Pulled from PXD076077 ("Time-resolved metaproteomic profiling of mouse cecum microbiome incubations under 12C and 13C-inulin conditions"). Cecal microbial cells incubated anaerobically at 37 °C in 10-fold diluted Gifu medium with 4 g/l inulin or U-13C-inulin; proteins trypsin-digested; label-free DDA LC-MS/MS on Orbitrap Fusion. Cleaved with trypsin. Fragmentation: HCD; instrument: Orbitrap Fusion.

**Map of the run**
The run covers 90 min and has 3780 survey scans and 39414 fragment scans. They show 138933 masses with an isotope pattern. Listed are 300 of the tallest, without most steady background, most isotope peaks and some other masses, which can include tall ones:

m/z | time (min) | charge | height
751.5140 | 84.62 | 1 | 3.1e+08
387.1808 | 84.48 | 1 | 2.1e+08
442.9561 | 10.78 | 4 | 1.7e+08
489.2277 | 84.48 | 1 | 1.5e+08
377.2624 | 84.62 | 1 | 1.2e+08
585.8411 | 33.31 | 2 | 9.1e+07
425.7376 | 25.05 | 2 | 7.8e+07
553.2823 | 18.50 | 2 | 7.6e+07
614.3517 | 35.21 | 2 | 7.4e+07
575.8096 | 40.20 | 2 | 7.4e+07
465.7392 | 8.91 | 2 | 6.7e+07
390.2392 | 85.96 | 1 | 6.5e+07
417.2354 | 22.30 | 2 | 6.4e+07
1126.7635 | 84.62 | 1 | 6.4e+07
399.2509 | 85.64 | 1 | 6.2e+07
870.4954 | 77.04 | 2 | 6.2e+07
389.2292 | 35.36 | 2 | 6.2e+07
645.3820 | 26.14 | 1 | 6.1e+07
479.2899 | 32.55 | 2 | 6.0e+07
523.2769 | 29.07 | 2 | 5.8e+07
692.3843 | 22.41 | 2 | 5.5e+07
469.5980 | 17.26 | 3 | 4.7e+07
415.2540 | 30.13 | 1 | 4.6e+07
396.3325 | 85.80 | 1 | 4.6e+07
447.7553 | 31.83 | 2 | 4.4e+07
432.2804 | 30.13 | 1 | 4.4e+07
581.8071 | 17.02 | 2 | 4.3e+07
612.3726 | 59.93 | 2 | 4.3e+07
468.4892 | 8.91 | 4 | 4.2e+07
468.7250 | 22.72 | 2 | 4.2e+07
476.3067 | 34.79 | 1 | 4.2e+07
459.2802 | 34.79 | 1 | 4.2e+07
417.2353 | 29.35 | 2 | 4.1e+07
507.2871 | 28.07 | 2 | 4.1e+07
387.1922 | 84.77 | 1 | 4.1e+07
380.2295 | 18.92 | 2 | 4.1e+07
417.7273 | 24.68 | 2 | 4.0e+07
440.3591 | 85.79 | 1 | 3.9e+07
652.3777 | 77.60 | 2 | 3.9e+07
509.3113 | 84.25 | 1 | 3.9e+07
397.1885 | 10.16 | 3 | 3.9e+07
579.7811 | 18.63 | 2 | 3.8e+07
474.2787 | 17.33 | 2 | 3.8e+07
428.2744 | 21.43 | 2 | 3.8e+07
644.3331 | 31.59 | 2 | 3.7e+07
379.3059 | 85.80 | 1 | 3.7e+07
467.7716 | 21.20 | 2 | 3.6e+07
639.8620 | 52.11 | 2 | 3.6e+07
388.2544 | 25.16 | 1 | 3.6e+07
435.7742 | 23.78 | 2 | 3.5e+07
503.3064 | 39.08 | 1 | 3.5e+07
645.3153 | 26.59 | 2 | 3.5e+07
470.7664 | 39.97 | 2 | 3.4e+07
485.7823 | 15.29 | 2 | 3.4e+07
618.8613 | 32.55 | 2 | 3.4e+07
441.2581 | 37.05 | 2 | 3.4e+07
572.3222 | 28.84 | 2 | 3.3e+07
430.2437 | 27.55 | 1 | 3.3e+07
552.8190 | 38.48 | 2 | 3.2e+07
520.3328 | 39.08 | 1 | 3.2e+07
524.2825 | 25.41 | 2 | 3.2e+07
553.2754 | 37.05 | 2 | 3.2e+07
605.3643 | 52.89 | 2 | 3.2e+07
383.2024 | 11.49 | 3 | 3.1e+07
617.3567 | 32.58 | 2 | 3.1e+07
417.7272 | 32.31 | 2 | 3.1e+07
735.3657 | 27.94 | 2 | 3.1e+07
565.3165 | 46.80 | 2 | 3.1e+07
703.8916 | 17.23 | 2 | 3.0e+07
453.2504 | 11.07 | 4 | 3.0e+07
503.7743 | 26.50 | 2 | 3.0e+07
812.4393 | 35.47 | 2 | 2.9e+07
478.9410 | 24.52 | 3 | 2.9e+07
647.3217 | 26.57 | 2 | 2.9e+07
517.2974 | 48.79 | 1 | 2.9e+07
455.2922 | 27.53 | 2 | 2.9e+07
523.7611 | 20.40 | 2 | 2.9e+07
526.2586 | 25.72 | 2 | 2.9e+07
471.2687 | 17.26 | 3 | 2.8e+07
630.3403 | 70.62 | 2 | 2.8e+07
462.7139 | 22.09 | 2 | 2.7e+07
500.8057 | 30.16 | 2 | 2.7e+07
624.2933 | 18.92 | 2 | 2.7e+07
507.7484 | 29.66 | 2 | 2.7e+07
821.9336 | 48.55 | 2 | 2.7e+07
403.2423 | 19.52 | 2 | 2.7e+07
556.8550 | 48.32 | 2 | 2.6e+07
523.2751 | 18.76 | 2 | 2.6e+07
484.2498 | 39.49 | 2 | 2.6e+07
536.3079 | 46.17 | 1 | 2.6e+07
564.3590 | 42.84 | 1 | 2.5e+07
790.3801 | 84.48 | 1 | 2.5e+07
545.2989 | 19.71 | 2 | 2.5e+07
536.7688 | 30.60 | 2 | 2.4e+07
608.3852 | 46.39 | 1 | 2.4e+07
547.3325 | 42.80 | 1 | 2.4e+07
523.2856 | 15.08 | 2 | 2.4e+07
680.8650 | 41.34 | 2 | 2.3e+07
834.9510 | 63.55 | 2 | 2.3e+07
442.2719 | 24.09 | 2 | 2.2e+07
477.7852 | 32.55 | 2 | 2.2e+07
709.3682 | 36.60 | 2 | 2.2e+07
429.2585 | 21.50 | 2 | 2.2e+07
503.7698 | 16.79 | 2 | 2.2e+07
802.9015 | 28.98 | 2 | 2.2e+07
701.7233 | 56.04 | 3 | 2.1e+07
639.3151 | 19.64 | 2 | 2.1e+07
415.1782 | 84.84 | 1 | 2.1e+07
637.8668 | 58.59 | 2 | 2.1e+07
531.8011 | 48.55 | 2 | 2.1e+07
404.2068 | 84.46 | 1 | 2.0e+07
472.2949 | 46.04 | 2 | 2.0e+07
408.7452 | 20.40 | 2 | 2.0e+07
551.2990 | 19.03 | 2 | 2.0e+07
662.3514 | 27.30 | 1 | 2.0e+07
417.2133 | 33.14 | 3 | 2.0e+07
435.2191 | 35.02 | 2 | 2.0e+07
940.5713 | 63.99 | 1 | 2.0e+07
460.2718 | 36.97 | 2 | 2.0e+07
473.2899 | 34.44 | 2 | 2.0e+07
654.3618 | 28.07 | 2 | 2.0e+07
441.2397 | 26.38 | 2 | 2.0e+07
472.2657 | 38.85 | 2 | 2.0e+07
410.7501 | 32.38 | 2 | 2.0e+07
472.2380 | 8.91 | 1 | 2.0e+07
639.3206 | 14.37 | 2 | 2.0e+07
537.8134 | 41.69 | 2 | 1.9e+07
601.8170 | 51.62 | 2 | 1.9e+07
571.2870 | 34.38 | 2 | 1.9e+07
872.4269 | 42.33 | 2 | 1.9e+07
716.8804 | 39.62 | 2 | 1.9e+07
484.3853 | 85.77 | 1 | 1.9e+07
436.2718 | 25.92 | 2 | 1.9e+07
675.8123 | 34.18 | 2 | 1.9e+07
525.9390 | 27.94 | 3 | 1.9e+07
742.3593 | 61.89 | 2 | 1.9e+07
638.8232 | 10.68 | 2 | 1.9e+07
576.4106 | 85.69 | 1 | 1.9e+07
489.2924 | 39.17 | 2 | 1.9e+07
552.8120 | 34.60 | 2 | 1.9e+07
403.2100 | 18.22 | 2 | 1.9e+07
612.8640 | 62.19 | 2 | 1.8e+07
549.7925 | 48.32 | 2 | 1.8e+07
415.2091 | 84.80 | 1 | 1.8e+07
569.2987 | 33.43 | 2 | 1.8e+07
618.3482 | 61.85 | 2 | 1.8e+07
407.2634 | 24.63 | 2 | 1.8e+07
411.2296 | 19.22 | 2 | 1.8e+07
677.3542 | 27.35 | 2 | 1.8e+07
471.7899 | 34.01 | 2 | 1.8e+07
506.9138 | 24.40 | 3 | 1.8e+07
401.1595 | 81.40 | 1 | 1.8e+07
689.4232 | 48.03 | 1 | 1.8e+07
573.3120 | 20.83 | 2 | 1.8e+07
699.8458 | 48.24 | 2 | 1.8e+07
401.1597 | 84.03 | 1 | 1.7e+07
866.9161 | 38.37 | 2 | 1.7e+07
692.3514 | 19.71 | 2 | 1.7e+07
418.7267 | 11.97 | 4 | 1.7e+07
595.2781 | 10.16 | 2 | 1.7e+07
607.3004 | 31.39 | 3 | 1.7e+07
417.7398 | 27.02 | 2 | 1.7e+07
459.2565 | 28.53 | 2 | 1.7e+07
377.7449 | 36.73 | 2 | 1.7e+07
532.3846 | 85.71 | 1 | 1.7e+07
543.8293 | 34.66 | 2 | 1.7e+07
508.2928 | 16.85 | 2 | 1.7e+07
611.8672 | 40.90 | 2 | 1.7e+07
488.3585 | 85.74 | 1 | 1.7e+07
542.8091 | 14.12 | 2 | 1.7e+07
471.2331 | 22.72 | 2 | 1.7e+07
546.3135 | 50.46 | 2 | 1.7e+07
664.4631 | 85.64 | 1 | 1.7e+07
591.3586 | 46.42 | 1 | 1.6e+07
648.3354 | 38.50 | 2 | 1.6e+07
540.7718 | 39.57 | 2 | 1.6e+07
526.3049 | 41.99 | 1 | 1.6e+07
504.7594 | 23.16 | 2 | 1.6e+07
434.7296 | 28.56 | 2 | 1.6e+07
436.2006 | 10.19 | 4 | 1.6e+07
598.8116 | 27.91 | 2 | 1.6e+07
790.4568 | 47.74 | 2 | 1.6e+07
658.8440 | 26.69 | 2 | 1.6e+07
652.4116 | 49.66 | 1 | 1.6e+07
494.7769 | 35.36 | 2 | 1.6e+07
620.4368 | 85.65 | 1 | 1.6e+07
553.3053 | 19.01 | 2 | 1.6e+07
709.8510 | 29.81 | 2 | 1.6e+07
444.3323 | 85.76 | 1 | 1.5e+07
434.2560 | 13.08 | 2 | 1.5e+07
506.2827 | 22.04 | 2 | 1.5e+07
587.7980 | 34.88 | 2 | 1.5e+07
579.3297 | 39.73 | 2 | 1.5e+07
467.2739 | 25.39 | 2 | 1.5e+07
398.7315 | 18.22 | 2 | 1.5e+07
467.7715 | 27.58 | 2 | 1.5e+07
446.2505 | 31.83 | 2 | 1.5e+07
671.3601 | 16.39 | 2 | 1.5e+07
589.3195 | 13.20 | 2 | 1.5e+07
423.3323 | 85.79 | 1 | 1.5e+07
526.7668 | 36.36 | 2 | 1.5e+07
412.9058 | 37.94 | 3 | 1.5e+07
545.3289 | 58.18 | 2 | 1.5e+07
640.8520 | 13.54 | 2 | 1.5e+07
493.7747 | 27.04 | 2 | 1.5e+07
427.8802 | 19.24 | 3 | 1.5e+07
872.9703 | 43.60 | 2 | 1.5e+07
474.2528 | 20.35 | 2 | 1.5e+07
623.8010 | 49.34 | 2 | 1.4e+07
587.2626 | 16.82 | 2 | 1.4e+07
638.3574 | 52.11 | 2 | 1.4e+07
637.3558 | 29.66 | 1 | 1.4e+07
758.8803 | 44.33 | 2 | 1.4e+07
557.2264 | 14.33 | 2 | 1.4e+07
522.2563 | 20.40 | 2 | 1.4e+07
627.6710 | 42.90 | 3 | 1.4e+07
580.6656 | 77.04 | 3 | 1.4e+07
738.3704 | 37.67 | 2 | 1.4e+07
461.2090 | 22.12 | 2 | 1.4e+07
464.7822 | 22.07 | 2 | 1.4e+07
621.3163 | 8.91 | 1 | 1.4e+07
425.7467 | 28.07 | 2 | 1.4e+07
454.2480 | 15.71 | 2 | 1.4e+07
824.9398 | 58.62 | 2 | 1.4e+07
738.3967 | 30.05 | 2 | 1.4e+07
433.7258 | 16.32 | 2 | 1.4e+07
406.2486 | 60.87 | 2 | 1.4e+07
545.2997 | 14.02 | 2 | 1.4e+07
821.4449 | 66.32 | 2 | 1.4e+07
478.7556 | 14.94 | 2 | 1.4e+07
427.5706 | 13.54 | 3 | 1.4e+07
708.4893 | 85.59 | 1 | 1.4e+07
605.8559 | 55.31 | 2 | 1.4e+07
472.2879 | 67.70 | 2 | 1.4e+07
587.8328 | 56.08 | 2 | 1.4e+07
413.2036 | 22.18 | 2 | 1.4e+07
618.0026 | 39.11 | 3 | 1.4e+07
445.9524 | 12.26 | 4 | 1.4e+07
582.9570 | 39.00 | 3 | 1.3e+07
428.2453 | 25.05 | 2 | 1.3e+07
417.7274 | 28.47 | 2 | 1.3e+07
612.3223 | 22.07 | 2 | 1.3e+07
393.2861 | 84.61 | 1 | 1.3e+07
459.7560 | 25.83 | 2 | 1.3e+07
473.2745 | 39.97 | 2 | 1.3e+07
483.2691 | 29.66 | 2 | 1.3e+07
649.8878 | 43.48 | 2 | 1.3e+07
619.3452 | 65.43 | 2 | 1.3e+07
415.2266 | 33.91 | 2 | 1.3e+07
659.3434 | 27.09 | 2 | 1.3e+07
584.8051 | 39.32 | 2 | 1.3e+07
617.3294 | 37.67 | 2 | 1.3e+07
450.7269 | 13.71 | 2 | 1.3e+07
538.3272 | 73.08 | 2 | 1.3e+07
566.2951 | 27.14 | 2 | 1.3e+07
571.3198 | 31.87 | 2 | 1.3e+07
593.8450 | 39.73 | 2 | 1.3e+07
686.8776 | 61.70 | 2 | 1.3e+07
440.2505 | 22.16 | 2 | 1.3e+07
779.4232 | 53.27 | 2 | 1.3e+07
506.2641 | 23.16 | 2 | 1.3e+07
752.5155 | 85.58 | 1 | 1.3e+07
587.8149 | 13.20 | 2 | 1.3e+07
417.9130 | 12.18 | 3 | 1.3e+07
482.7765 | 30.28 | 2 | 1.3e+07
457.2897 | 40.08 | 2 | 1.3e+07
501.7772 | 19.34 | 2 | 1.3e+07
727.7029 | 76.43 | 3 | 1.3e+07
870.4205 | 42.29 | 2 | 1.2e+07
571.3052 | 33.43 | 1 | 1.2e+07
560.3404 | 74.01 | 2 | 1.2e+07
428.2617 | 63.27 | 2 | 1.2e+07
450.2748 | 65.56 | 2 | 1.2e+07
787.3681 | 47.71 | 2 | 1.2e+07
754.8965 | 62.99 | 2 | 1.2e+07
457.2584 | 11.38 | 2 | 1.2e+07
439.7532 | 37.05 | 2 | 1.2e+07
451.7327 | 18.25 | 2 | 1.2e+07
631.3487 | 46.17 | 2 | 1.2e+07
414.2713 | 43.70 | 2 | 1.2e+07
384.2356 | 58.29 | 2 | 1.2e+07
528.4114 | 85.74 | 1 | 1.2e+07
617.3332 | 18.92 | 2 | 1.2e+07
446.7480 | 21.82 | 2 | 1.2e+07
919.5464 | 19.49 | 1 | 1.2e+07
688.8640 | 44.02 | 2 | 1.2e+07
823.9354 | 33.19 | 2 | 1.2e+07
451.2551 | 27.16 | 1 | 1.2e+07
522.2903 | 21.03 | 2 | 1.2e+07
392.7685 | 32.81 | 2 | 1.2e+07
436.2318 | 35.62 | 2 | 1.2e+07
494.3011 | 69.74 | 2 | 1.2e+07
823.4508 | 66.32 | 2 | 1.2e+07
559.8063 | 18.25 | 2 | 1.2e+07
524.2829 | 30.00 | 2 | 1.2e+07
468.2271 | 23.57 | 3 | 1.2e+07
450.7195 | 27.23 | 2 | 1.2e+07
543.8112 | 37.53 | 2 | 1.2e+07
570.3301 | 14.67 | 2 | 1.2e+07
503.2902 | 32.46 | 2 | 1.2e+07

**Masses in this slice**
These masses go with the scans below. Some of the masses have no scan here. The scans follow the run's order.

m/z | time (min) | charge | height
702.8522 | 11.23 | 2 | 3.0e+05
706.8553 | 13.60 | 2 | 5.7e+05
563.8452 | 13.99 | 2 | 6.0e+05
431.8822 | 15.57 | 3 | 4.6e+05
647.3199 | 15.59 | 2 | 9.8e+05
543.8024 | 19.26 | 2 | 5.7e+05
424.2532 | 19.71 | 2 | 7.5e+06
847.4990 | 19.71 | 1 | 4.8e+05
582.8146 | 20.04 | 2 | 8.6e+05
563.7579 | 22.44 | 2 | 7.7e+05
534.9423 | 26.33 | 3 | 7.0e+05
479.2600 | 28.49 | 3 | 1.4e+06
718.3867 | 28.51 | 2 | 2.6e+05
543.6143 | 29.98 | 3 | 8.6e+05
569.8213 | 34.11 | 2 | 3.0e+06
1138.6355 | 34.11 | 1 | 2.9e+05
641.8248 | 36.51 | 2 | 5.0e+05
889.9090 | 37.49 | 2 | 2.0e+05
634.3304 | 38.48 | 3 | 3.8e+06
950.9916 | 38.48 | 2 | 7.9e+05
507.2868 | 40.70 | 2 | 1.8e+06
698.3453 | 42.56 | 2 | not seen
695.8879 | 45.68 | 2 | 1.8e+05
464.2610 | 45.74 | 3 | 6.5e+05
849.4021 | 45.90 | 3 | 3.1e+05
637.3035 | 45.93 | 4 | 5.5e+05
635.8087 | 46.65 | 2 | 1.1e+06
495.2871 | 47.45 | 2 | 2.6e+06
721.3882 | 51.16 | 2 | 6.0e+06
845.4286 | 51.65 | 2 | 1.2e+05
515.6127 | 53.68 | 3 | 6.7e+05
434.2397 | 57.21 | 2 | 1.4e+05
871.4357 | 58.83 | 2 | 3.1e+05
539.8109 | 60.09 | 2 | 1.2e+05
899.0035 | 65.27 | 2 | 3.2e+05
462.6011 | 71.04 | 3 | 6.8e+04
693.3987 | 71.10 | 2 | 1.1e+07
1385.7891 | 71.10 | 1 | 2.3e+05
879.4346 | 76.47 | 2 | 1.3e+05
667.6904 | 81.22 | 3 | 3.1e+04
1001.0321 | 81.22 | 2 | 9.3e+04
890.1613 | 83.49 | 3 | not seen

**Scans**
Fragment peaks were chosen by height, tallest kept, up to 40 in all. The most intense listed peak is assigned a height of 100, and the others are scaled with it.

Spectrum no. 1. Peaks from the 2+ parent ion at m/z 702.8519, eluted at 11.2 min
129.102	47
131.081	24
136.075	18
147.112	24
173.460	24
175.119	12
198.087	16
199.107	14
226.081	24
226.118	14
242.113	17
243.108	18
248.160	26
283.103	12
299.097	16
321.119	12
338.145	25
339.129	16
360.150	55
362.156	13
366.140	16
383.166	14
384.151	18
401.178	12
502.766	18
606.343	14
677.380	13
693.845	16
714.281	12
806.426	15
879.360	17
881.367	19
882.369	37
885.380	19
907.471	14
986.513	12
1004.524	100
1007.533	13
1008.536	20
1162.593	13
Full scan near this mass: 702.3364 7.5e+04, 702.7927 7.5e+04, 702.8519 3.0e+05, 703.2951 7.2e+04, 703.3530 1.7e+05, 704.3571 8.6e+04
Peak identities: {"y1-H2O": 129.10, "y1": 147.11, "int. TP": 199.11, "b2-NH3": 226.08, "b2": 243.11, "y2": 248.16, "b3-NH3": 283.10, "b4-H2O": 383.17, "b4-NH3": 384.15, "b4": 401.18, "y10^2+": 502.77, "y6": 606.34, "y7": 677.38, "p-H2O^2+": 693.85, "y8": 806.43, "y9": 907.47, "y10-H2O": 986.51, "y10": 1004.52, "y12": 1162.59}
Candidate: QNGTPTEASATVTK - 99%

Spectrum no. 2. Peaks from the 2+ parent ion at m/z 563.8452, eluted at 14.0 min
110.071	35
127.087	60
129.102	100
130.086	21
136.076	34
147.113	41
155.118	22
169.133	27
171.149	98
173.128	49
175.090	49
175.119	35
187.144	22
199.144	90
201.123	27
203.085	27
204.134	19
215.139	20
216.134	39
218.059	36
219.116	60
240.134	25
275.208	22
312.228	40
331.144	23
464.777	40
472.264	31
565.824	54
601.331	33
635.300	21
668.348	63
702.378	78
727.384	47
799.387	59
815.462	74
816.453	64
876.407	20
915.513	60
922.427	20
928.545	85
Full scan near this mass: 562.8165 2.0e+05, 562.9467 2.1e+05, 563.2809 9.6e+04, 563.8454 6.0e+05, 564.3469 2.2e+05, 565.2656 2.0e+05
Peak identities: {"y1-H2O": 129.10, "y1-NH3": 130.09, "y1": 147.11, "a2": 171.15, "b2": 199.14, "y2": 275.21, "b3": 312.23, "y9^2+": 464.78, "y6": 601.33, "y7": 702.38, "y8": 815.46, "y9": 928.55}
Candidate: VVILTGGPDKK - 99%

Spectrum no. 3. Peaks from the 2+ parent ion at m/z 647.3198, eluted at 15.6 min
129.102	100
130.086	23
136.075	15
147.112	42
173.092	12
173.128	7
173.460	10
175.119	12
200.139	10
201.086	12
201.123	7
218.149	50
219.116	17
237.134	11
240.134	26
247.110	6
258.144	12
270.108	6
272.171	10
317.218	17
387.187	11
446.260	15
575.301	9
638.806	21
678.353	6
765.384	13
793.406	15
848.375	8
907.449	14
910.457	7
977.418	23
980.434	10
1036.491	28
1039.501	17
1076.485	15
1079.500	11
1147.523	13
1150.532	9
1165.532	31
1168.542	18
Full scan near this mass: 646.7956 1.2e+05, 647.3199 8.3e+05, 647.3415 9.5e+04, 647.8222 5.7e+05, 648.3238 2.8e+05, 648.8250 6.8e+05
Peak identities: {"y1-H2O": 129.10, "y1-NH3": 130.09, "y1": 147.11, "int. AE-CO": 173.09, "y2-H2O": 200.14, "int. AE": 201.09, "y2-NH3": 201.12, "y2": 218.15, "b2-H2O": 240.13, "b2": 258.14, "y3": 317.22, "b3": 387.19, "y4": 446.26, "y5": 575.30, "p-NH3^2+": 638.81, "y7": 793.41, "b7": 848.38, "y8": 907.45, "b8": 977.42, "y9": 1036.49, "b9": 1076.49, "b10": 1147.52, "y10": 1165.53}
Candidate: KEENFAEEVAK - 99%

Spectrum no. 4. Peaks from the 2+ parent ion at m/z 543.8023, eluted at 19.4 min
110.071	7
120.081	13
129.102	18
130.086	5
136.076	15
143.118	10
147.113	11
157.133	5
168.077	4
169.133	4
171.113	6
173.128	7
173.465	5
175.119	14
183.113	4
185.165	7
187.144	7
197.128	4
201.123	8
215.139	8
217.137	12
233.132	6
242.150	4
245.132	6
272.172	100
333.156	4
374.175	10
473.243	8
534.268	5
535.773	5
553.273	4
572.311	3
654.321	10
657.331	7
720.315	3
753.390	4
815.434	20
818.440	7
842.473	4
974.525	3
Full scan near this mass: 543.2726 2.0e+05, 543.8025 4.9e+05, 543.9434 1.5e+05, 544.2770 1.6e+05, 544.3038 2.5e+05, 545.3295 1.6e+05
Peak identities: {"y1": 175.12, "a2": 217.14, "b2": 245.13, "y2": 272.17, "b3": 374.18, "b4": 473.24, "b5": 572.31, "b7": 815.43, "y7": 842.47}
Candidate: MLEVVKDPR - 99%

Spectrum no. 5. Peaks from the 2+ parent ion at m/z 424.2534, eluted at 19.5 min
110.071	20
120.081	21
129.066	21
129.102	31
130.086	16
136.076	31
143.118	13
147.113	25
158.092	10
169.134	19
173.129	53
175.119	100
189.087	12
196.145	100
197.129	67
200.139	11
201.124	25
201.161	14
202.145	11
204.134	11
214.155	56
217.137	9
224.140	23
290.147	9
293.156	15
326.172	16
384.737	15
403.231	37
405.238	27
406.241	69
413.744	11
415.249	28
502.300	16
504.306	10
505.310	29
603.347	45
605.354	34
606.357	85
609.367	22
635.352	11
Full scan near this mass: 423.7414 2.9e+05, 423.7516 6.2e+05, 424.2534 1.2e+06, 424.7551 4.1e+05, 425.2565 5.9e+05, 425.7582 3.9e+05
Peak identities: {"y1-NH3": 158.09, "y1": 175.12, "a2": 214.16, "b2-H2O": 224.14, "y2": 290.15, "b3-NH3": 326.17, "y3": 403.23, "p-H2O^2+": 413.74, "y4": 502.30, "y5": 603.35}
Candidate: QITVLDR isolated at M+3 - 99%

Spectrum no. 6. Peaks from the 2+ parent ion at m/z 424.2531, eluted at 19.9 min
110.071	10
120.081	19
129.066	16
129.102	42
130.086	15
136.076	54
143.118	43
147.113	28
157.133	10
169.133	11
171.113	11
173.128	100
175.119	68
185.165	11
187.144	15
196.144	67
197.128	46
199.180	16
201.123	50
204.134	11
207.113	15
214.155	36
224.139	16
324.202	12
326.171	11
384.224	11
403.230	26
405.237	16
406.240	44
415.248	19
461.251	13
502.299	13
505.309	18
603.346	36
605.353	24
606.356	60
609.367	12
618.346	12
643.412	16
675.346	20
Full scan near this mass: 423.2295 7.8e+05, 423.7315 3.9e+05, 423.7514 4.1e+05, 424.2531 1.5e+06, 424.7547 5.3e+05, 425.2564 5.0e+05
Peak identities: {"y1": 175.12, "a2": 214.16, "b2-H2O": 224.14, "b3-NH3": 326.17, "y3": 403.23, "y4": 502.30, "y5": 603.35}
Candidate: QITVLDR isolated at M+3 - 98%

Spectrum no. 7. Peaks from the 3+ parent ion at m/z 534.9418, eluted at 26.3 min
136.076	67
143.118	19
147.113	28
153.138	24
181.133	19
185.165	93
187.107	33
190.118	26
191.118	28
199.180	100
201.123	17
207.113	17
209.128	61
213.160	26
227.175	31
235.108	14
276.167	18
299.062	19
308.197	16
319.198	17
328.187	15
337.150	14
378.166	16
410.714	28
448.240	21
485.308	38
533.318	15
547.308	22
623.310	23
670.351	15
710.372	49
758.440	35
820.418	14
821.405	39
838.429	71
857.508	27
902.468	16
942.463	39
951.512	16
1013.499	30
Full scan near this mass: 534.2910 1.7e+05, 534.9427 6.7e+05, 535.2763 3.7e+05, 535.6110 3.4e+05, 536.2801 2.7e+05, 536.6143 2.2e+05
Peak identities: {"Imm-Y": 136.08, "y1": 147.11, "a2": 185.17, "b2": 213.16, "b3": 328.19, "int. DVY": 378.17, "y6": 670.35, "y9": 942.46, "y10": 1013.50}
Candidate: VIDVYAGSQIESGHK - 90%

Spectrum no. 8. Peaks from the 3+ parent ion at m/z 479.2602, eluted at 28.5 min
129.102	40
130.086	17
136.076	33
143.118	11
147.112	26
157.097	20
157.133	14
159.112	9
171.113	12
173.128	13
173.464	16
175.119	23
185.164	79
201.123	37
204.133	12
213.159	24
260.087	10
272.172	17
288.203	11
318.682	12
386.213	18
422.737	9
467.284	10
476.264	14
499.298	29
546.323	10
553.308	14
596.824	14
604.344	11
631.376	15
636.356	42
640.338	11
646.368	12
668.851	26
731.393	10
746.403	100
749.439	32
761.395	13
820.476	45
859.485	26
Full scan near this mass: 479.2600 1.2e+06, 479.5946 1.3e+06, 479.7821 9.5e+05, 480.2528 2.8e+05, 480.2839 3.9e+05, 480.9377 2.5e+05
Peak identities: {"a2": 129.10, "b2": 157.10, "y1": 175.12, "int. SGD": 260.09, "y2": 272.17, "y5^2+": 318.68, "y3": 386.21, "y8^2+": 467.28, "y4": 499.30, "y10^2+": 553.31, "y11^2+": 596.82, "y5": 636.36, "y12^2+": 640.34, "y13^2+": 668.85, "y6": 749.44, "y7": 820.48}
Candidate: VGSSGDIALHLNPR - 99%

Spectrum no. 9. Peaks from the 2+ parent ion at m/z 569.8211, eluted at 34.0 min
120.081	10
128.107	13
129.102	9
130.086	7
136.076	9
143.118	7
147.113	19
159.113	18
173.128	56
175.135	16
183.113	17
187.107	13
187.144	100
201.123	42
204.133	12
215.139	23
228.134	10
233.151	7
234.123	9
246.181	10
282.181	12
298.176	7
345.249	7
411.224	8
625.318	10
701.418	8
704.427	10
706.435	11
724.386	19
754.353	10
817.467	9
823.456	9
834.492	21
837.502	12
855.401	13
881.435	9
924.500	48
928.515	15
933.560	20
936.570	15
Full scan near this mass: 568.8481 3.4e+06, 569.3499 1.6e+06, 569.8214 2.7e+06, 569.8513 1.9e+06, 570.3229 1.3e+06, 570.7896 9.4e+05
Peak identities: {"y1-H2O": 129.10, "y1-NH3": 130.09, "Imm-Y": 136.08, "y1": 147.11, "a2": 187.14, "b2": 215.14, "b3-H2O": 298.18, "y3": 411.22, "y5": 625.32, "y6": 724.39, "y7": 823.46, "y8": 924.50}
Candidate: TITVVVDTYK - 99%

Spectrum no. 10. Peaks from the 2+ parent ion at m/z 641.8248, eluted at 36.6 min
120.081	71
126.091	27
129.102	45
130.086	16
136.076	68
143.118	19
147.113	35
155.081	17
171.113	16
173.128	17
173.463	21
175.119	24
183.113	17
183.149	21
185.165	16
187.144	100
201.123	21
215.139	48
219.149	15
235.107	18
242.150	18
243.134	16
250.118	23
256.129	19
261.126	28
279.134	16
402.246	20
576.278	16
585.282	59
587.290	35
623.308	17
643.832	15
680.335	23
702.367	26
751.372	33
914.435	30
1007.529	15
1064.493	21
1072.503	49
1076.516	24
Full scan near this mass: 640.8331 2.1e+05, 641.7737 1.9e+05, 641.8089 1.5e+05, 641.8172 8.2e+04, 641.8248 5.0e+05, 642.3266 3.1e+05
Peak identities: {"Imm-Y": 136.08, "y1": 175.12, "a2": 183.15, "int. PGT": 256.13, "y3": 402.25, "y10-H2O^2+": 576.28, "y10^2+": 585.28, "y5": 680.34, "y6": 751.37, "y7": 914.44, "y9": 1072.50}
Candidate: LPGTYAYDNLR - 99%

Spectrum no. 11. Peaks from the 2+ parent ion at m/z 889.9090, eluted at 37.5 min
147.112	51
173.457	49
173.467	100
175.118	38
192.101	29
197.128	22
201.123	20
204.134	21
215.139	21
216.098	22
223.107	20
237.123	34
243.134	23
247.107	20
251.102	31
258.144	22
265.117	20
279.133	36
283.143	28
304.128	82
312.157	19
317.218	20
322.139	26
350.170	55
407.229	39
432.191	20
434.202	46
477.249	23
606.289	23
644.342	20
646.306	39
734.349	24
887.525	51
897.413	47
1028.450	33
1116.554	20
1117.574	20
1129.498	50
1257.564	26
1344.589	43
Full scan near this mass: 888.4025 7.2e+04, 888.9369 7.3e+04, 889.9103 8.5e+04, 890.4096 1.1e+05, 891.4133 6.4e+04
Peak identities: {"y1": 147.11, "y2-NH3": 201.12, "int. SQ": 216.10, "a2": 237.12, "b2-H2O": 247.11, "int. GLS": 258.14, "b2": 265.12, "b3-H2O": 304.13, "y3": 317.22, "b3": 322.14, "y4": 477.25, "y5": 606.29, "y6": 734.35, "y7": 897.41, "y8": 1028.45, "y9": 1129.50, "y10": 1257.56, "y11": 1344.59}
Candidate: YTGLSQTMYQEC[Carbamidomethyl]VAK - 99%

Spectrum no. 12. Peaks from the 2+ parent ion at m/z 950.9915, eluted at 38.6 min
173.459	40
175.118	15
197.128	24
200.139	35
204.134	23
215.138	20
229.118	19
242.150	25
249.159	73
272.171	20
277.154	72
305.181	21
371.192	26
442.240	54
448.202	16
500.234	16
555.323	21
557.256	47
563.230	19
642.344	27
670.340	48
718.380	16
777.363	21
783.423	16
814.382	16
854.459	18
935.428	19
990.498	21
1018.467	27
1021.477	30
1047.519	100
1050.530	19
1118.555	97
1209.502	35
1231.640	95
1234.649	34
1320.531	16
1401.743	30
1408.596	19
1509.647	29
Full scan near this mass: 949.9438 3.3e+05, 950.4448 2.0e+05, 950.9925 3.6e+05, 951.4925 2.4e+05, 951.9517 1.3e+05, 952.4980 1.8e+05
Peak identities: {"int. VE": 229.12, "b3": 242.15, "int. YI-CO": 249.16, "int. YI": 277.15, "y3": 305.18, "b4": 371.19, "y4": 442.24, "b5": 500.23, "y5": 555.32, "b6": 557.26, "a7": 642.34, "b7": 670.34, "y6": 718.38, "b8": 783.42, "b9": 854.46, "y10": 990.50, "y11": 1047.52, "y12": 1118.56, "y13": 1231.64, "y15": 1401.74}
Candidate: AAVEEGIIAGGGSAYIHASK - 99%

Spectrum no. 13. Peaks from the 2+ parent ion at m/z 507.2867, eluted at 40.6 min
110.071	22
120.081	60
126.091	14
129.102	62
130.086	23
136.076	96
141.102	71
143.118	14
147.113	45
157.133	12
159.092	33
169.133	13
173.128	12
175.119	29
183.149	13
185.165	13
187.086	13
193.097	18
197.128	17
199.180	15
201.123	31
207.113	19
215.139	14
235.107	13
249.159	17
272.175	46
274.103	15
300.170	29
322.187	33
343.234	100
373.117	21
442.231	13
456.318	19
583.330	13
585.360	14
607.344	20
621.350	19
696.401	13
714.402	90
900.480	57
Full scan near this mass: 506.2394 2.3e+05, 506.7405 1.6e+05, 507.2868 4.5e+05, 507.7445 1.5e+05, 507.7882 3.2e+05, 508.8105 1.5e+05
Peak identities: {"y1-H2O": 129.10, "y1-NH3": 130.09, "y1": 147.11, "Imm-W": 159.09, "int. PV-CO": 169.13, "int. PV": 197.13, "a2": 272.18, "b2": 300.17, "y3": 343.23, "y7-NH3^2+": 442.23, "y4": 456.32, "y5": 585.36, "y6": 714.40, "y7": 900.48}
Candidate: IWEEIPVK - 99%

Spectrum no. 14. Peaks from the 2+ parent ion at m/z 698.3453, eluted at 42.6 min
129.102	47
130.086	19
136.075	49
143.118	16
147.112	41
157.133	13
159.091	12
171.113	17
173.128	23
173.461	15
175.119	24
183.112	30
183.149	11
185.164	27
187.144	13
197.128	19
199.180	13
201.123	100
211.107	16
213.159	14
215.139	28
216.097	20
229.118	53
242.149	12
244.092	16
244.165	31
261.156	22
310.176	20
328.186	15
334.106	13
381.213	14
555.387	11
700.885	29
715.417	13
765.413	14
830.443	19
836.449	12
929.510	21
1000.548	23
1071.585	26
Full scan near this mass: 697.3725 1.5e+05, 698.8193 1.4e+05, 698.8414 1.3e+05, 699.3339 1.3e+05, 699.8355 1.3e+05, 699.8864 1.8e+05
Peak identities: {"y1-H2O": 129.10, "y1-NH3": 130.09, "y1": 147.11, "a2": 216.10, "b2": 244.09, "y6": 765.41}
Candidate: NEADSLIFQTEK isolated at M+1 - 55%; another sequence or form - 45%

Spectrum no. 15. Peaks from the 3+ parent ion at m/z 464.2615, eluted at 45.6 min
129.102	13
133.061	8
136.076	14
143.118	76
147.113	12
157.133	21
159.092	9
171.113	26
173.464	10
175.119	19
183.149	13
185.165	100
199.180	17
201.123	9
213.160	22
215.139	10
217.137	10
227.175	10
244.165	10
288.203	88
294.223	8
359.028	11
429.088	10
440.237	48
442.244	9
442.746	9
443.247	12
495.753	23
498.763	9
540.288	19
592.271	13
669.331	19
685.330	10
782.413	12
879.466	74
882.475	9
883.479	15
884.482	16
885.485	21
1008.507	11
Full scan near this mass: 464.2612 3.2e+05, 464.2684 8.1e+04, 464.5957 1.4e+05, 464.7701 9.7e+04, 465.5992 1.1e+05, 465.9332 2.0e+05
Peak identities: {"int. LG-CO": 143.12, "int. LG": 171.11, "y1": 175.12, "a2": 185.17, "b2": 213.16, "y2": 288.20, "y7^2+": 440.24, "y8-H2O^2+": 495.75, "y4": 540.29, "int. PLEHD": 592.27, "y5": 669.33, "y6": 782.41, "y7": 879.47, "y8": 1008.51}
Candidate: VLGIEPLEHDIR - 99%

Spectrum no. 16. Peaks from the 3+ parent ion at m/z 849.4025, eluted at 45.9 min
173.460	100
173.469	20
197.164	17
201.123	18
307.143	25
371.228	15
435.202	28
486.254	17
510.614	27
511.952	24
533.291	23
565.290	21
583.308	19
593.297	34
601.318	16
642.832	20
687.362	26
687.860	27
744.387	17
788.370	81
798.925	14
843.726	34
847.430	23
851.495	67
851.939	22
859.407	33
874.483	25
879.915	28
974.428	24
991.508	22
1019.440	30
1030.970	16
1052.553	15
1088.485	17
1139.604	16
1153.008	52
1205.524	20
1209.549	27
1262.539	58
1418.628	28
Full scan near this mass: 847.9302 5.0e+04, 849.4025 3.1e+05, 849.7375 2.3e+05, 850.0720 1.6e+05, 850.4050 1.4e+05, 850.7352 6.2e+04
Peak identities: {"int. IS": 201.12, "y2": 307.14, "b3": 371.23, "y4": 435.20, "b4": 486.25, "b11^2+": 593.30, "b12^2+": 642.83, "y7": 788.37, "p-NH3^3+": 843.73, "y8": 859.41, "b16^2+": 879.92, "y18^2+": 974.43, "b9": 991.51, "y9": 1019.44, "y19^2+": 1030.97, "y20^2+": 1088.49, "y10": 1205.52, "y11": 1262.54, "y13": 1418.63}
Candidate: EIKDISGFTHGVGWC[Carbamidomethyl]APQQGAC[Carbamidomethyl]K - 70%; KIEDISGFTHGVGWC[Carbamidomethyl]APQQGAC[Carbamidomethyl]K - 20%
The fragments do not clearly separate these candidates.

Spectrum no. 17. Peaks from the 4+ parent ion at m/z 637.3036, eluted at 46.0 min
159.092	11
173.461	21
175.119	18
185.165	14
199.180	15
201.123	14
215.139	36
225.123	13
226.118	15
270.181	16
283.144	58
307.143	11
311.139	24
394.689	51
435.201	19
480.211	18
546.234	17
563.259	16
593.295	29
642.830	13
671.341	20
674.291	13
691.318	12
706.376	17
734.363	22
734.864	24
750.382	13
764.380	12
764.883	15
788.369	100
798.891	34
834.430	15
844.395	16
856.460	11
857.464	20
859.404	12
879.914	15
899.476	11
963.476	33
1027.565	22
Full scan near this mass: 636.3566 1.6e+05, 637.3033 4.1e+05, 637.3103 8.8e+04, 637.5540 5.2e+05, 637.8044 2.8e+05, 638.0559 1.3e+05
Peak identities: {"Imm-W": 159.09, "int. IS": 201.12, "a2": 215.14, "b2-H2O": 225.12, "int. PQ": 226.12, "y2": 307.14, "y7^2+": 394.69, "y4": 435.20, "y5-NH3": 546.23, "y5": 563.26, "b11^2+": 593.30, "b12^2+": 642.83, "b13^2+": 671.34, "y6-NH3": 674.29, "y6": 691.32, "b14^2+": 764.38, "b14^2+ isotope": 764.88, "y7": 788.37, "b15^2+": 844.40, "y8": 859.40, "b16^2+": 879.91}
Candidate: EIKDISGFTHGVGWC[Carbamidomethyl]APQQGAC[Carbamidomethyl]K - 90%

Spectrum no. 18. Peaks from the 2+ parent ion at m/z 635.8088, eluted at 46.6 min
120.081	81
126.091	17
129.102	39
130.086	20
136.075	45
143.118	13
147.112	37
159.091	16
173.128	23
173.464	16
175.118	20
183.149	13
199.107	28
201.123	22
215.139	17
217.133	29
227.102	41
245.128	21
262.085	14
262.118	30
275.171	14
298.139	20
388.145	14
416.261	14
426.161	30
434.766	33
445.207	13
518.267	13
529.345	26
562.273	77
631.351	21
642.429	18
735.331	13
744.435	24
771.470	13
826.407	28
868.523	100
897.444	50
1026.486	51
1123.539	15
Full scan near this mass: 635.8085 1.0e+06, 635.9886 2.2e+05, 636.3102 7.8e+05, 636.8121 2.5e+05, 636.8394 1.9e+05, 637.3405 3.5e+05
Peak identities: {"Imm-F": 120.08, "y1-H2O": 129.10, "y1-NH3": 130.09, "y1": 147.11, "a2": 217.13, "b2": 245.13, "y2": 275.17, "int. PEA": 298.14, "b4": 445.21, "y9^2+": 562.27, "y6": 826.41, "y7": 897.44, "y8": 1026.49, "y9": 1123.54}
Candidate: FPEAFEQFQK - 99%

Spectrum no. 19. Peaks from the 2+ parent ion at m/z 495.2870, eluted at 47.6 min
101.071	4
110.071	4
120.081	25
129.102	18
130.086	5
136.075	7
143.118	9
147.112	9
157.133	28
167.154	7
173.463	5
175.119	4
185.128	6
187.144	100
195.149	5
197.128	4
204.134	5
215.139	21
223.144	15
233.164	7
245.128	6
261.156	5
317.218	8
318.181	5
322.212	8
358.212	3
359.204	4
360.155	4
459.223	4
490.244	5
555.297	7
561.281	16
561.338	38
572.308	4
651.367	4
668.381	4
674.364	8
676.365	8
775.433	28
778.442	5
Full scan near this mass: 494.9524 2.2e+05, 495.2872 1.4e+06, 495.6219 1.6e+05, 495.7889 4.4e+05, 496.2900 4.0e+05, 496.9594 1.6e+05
Peak identities: {"Imm-F": 120.08, "y1-H2O": 129.10, "y1-NH3": 130.09, "y1": 147.11, "a2": 187.14, "b2-H2O": 197.13, "y2": 204.13, "b2": 215.14, "int. PF": 245.13, "y3": 317.22, "int. FIG": 318.18, "int. PFI": 358.21, "int. DPF": 360.16, "int. VDPF": 459.22, "y5": 561.34, "y6": 676.37, "y7": 775.43}
Candidate: TIVDPFIGK - 99%

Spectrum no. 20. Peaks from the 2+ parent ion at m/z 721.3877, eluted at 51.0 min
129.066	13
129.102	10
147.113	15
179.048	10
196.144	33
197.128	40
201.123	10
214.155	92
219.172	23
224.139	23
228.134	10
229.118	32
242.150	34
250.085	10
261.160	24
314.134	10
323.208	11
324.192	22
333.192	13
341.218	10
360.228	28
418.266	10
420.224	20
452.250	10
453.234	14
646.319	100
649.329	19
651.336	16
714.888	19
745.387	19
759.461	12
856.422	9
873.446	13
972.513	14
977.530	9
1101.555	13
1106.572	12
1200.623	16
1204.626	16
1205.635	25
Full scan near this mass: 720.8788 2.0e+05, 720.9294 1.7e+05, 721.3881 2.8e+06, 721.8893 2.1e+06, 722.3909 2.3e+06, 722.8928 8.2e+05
Peak identities: nothing assigned
Candidate: unassigned

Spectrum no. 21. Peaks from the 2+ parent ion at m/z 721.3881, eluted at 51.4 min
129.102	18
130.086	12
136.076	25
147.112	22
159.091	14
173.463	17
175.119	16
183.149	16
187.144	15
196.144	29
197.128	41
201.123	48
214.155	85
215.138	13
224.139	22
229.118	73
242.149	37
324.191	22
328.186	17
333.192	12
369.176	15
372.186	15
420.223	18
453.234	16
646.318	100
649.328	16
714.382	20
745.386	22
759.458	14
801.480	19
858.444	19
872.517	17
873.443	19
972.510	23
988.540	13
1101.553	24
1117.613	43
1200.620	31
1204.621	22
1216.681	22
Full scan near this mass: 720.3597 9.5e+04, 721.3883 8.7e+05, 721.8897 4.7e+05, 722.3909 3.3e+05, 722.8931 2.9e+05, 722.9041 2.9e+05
Peak identities: nothing assigned
Candidate: none found

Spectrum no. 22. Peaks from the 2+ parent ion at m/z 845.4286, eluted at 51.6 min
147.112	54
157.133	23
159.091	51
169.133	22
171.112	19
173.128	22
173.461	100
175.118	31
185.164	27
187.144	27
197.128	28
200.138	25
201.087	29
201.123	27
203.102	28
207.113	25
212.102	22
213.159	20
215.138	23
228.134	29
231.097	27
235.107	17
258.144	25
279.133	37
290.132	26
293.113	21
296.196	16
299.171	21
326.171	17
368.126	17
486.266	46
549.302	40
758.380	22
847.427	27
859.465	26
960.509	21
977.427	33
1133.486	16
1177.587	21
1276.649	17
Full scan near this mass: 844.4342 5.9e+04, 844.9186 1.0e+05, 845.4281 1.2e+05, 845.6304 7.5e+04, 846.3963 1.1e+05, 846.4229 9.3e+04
Peak identities: {"y1": 147.11, "a2": 157.13, "y2-NH3": 258.14, "y4": 486.27, "y7": 859.47, "y8": 960.51}
Candidate: AIDGMEITPIYPNQK - 90%

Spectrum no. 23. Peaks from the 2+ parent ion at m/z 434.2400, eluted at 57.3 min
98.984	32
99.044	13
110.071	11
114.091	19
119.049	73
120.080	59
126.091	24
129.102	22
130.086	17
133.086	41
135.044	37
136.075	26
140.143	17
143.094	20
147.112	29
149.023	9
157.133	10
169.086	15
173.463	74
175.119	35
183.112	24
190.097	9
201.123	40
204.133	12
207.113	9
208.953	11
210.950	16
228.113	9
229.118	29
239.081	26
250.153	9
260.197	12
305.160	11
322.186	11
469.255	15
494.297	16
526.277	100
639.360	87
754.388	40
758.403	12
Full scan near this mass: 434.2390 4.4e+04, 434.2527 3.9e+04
Peak identities: {"Imm-F": 120.08, "y1": 175.12, "a2": 201.12, "b2": 229.12, "y2-NH3": 305.16, "y2": 322.19, "y3": 469.26, "y4": 526.28, "y5": 639.36, "y6": 754.39}
Candidate: LDIGFFR - 98%

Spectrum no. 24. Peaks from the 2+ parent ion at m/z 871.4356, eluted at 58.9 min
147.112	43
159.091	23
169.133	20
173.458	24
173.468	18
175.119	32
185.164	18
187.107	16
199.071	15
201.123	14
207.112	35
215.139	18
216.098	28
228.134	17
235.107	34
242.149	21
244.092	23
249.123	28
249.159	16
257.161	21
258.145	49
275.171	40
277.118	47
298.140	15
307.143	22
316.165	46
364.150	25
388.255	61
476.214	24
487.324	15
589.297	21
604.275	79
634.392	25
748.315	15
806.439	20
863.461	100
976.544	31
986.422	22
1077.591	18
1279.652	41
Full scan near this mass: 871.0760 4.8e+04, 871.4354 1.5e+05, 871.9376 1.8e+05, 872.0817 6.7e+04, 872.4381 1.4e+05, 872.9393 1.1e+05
Peak identities: {"y1": 147.11, "b2": 187.11, "int. SF-CO": 207.11, "int. TI": 215.14, "int. IGG": 228.13, "int. SF": 235.11, "int. IQ": 242.15, "int. FE-CO": 249.12, "y2-H2O": 257.16, "y2-NH3": 258.15, "y2": 275.17, "int. FE": 277.12, "b3-H2O": 316.17, "int. SFE": 364.15, "y3": 388.26, "y4": 487.32, "y5": 634.39, "b7-H2O": 748.32, "y7": 806.44, "y8": 863.46, "y9": 976.54, "y10": 1077.59, "y12": 1279.65}
Candidate: VSFESDTIGGDFVIQK - 99%

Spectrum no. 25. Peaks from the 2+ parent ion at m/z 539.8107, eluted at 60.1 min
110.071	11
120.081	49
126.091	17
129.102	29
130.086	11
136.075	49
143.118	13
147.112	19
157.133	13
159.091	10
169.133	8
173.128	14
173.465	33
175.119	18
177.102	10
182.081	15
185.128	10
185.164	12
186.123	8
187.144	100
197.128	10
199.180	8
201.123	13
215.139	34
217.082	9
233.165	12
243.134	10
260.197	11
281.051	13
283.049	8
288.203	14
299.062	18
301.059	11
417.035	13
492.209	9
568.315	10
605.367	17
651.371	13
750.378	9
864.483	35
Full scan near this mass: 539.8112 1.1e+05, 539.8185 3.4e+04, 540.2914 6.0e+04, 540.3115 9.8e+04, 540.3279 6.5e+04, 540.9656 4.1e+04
Peak identities: {"y1-H2O": 129.10, "y1-NH3": 130.09, "Imm-Y": 136.08, "y1": 147.11, "a2": 187.14, "b2-H2O": 197.13, "b2": 215.14, "y2": 260.20, "int. NVYD": 492.21, "y5": 651.37, "y7": 864.48}
Candidate: TINVYDILK - 98%

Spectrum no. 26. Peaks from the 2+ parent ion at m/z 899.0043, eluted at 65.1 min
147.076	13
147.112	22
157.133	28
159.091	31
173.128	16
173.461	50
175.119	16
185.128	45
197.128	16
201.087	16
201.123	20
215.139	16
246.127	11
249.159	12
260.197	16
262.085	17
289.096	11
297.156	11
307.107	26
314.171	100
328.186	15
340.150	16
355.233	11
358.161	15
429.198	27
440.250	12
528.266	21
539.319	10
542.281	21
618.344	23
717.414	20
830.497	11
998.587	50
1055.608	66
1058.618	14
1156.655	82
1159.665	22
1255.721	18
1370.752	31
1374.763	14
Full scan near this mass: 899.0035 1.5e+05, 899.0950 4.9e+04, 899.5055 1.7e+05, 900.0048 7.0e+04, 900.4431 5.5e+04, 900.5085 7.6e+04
Peak identities: {"y1": 147.11, "a2": 157.13, "int. VT-CO": 173.13, "b2": 185.13, "int. AE": 201.09, "int. VT": 201.12, "y2": 260.20, "b3": 314.17, "int. IDV": 328.19, "int. EID-H2O": 340.15, "int. EID": 358.16, "int. AEID": 429.20, "b5": 542.28, "y6": 618.34, "y7": 717.41, "y8": 830.50, "y10": 998.59, "y11": 1055.61, "y12": 1156.66, "y13": 1255.72, "y14": 1370.75}
Candidate: IAEIDVTGPAIVTAADLK - 99%

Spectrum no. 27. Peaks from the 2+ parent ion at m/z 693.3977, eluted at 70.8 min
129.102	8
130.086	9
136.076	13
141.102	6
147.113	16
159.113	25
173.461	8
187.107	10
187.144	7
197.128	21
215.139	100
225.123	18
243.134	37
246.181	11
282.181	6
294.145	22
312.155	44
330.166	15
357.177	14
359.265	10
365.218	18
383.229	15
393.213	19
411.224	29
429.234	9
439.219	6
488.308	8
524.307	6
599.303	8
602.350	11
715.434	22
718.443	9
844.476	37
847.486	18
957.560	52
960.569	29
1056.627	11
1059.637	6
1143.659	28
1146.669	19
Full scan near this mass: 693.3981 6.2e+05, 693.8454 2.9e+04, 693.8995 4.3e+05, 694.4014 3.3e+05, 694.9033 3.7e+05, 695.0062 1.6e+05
Peak identities: {"y1-H2O": 129.10, "y1-NH3": 130.09, "y1": 147.11, "int. SV-CO": 159.11, "int. SV": 187.11, "a2": 215.14, "b2-H2O": 225.12, "b2": 243.13, "y2": 246.18, "b3-H2O": 312.16, "b3": 330.17, "int. ELN": 357.18, "y3": 359.27, "b4-H2O": 411.22, "b4": 429.23, "y4": 488.31, "b5-H2O": 524.31, "y5": 602.35, "y6": 715.43, "y7": 844.48, "y8": 957.56, "y9": 1056.63, "y10": 1143.66}
Candidate: ELSVLELNELVK - 99%

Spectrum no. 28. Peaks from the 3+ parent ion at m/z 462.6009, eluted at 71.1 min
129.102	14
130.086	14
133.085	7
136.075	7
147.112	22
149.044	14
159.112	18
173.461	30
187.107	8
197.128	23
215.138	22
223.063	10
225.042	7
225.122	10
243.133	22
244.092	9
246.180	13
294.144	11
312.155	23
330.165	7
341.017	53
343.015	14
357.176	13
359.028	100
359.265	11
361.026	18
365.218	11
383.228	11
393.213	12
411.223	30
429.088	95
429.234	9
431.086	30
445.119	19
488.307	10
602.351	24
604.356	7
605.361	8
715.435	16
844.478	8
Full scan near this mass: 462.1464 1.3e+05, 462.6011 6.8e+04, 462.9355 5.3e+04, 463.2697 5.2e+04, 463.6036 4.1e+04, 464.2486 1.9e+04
The same neutral mass as scan 27, in a different charge state and at about the same time. The peaks in common include scan 27's b4, y1, y2, y3, y4, y5, y6 and y7.
Peak identities: {"y1-H2O": 129.10, "y1-NH3": 130.09, "y1": 147.11, "a2": 215.14, "b2-H2O": 225.12, "b2": 243.13, "y2": 246.18, "b3-H2O": 312.16, "b3": 330.17, "int. ELN": 357.18, "y3": 359.27, "b4-H2O": 411.22, "b4": 429.23, "y4": 488.31, "y5": 602.35, "y6": 715.44, "y7": 844.48}
Candidate: ELSVLELNELVK - 99%

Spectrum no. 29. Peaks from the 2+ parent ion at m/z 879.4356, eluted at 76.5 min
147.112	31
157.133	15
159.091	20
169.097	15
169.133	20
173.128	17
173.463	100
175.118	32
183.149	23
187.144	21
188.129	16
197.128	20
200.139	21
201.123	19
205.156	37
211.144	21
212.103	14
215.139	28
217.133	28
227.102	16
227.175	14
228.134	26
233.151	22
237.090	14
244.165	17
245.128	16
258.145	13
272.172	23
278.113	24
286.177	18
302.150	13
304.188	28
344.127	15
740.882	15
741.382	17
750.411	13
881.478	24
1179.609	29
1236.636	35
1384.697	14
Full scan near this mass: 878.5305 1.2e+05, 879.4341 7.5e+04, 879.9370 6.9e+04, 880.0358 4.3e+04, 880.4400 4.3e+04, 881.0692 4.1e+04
Peak identities: {"y1": 175.12, "b2": 278.11, "y13^2+": 740.88, "y13^2+ isotope": 741.38, "y6": 750.41, "y10": 1179.61, "y11": 1236.64}
Candidate: YNPFGPGQFFDLSIR - 90%

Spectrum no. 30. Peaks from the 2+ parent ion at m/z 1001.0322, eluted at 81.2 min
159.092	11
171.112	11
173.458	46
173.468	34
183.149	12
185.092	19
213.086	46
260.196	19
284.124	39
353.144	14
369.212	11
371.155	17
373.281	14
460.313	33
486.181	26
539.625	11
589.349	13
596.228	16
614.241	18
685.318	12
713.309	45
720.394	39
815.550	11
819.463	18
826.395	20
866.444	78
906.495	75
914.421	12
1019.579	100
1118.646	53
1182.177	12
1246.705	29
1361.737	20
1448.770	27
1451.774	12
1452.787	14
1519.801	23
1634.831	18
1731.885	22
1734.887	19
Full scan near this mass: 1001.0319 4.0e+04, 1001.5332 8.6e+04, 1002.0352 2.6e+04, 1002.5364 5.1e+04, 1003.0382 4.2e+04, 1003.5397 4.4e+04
Peak identities: {"b2": 171.11, "int. PD-CO": 185.09, "int. PD": 213.09, "y2": 260.20, "int. PDA": 284.12, "int. PDAS": 371.16, "y3": 373.28, "y4": 460.31, "int. PDASD": 486.18, "y5": 589.35, "int. PDASDQ": 614.24, "y6": 720.39, "y7": 819.46, "y16^2+": 866.44, "y8": 906.50, "y9": 1019.58, "y10": 1118.65, "y11": 1246.71, "y12": 1361.74, "y13": 1448.77, "y14": 1519.80, "y15": 1634.83, "y16": 1731.89}
Candidate: LGVPDASDQVISVMESLIK - 99%

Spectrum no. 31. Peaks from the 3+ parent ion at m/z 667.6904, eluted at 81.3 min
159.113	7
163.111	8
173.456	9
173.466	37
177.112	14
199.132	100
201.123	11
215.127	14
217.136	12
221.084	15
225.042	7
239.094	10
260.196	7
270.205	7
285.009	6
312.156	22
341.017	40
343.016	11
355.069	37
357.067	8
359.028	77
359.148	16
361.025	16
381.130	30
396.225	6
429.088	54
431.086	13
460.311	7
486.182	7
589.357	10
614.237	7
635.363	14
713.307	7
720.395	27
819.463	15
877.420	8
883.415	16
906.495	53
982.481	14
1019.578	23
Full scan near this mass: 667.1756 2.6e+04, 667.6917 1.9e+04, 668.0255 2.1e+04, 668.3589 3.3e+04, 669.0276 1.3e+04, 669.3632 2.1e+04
The same neutral mass as scan 30, at another charge and at about the same time. The peaks in common include scan 30's y2, y4, y5, y6, y7, y8 and y9.
Peak identities: {"y2": 260.20, "int. VPD": 312.16, "y4": 460.31, "int. PDASD": 486.18, "y5": 589.36, "int. PDASDQ": 614.24, "y6": 720.40, "y7": 819.46, "b9": 883.42, "y8": 906.50, "b10": 982.48, "y9": 1019.58}
Candidate: LGVPDASDQVISVMESLIK - 90%

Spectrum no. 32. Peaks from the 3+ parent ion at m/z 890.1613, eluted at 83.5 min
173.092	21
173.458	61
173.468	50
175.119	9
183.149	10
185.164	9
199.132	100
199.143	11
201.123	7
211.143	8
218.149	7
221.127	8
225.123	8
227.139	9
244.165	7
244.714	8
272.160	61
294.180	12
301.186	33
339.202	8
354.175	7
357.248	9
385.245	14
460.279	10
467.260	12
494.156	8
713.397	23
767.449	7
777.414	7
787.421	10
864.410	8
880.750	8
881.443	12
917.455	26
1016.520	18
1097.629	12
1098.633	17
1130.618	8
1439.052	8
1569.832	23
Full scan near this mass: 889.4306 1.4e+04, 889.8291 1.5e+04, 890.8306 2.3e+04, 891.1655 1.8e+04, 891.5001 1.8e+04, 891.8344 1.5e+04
Peak identities: {"b2": 173.09, "y2-NH3": 201.12, "y2": 218.15, "a3": 244.17, "b3": 272.16, "int. IPGA": 339.20, "int. PGAQ": 354.18, "a4": 357.25, "b4": 385.25, "y4": 460.28, "int. PGAQI": 467.26, "y8": 917.46, "y9": 1016.52, "b11": 1097.63, "b11 isotope": 1098.63, "y14": 1569.83}
Candidate: TAVIPGAQIFVPLTELVNVDEELAK isolated at M+2 - 90%

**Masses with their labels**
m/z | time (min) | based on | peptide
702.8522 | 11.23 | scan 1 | QNGTPTEASATVTK
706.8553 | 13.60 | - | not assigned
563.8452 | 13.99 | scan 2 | VVILTGGPDKK
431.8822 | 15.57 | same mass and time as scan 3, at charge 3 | KEENFAEEVAK
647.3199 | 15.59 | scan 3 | KEENFAEEVAK
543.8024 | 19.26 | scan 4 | MLEVVKDPR
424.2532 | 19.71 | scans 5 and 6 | QITVLDR isolated at M+3
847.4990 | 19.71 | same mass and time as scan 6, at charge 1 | QITVLDR isolated at M+3
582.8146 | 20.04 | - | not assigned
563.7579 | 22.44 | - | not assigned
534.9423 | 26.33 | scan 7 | VIDVYAGSQIESGHK
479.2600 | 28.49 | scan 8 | VGSSGDIALHLNPR
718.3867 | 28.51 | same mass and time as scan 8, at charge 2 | VGSSGDIALHLNPR
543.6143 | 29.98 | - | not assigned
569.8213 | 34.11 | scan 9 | TITVVVDTYK
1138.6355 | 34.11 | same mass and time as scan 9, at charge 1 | TITVVVDTYK
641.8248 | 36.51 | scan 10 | LPGTYAYDNLR
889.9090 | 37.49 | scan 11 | YTGLSQTMYQEC[Carbamidomethyl]VAK
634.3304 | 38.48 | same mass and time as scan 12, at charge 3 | AAVEEGIIAGGGSAYIHASK
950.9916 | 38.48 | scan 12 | AAVEEGIIAGGGSAYIHASK
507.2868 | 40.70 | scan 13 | IWEEIPVK
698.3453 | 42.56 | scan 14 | NEADSLIFQTEK isolated at M+1 (uncertain)
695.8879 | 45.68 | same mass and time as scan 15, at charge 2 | VLGIEPLEHDIR
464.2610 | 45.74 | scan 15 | VLGIEPLEHDIR
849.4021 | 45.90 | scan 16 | EIKDISGFTHGVGWC[Carbamidomethyl]APQQGAC[Carbamidomethyl]K (uncertain)
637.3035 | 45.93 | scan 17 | EIKDISGFTHGVGWC[Carbamidomethyl]APQQGAC[Carbamidomethyl]K
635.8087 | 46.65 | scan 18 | FPEAFEQFQK
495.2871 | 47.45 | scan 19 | TIVDPFIGK
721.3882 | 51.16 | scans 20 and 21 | not assigned
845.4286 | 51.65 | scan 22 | AIDGMEITPIYPNQK
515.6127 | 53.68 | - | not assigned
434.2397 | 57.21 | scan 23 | LDIGFFR
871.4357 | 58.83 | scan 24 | VSFESDTIGGDFVIQK
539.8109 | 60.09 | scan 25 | TINVYDILK
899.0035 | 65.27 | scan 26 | IAEIDVTGPAIVTAADLK
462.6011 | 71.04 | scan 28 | ELSVLELNELVK
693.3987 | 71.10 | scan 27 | ELSVLELNELVK
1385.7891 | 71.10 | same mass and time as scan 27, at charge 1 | ELSVLELNELVK
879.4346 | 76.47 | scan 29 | YNPFGPGQFFDLSIR
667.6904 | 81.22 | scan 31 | LGVPDASDQVISVMESLIK
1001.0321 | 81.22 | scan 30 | LGVPDASDQVISVMESLIK
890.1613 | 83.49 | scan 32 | TAVIPGAQIFVPLTELVNVDEELAK isolated at M+2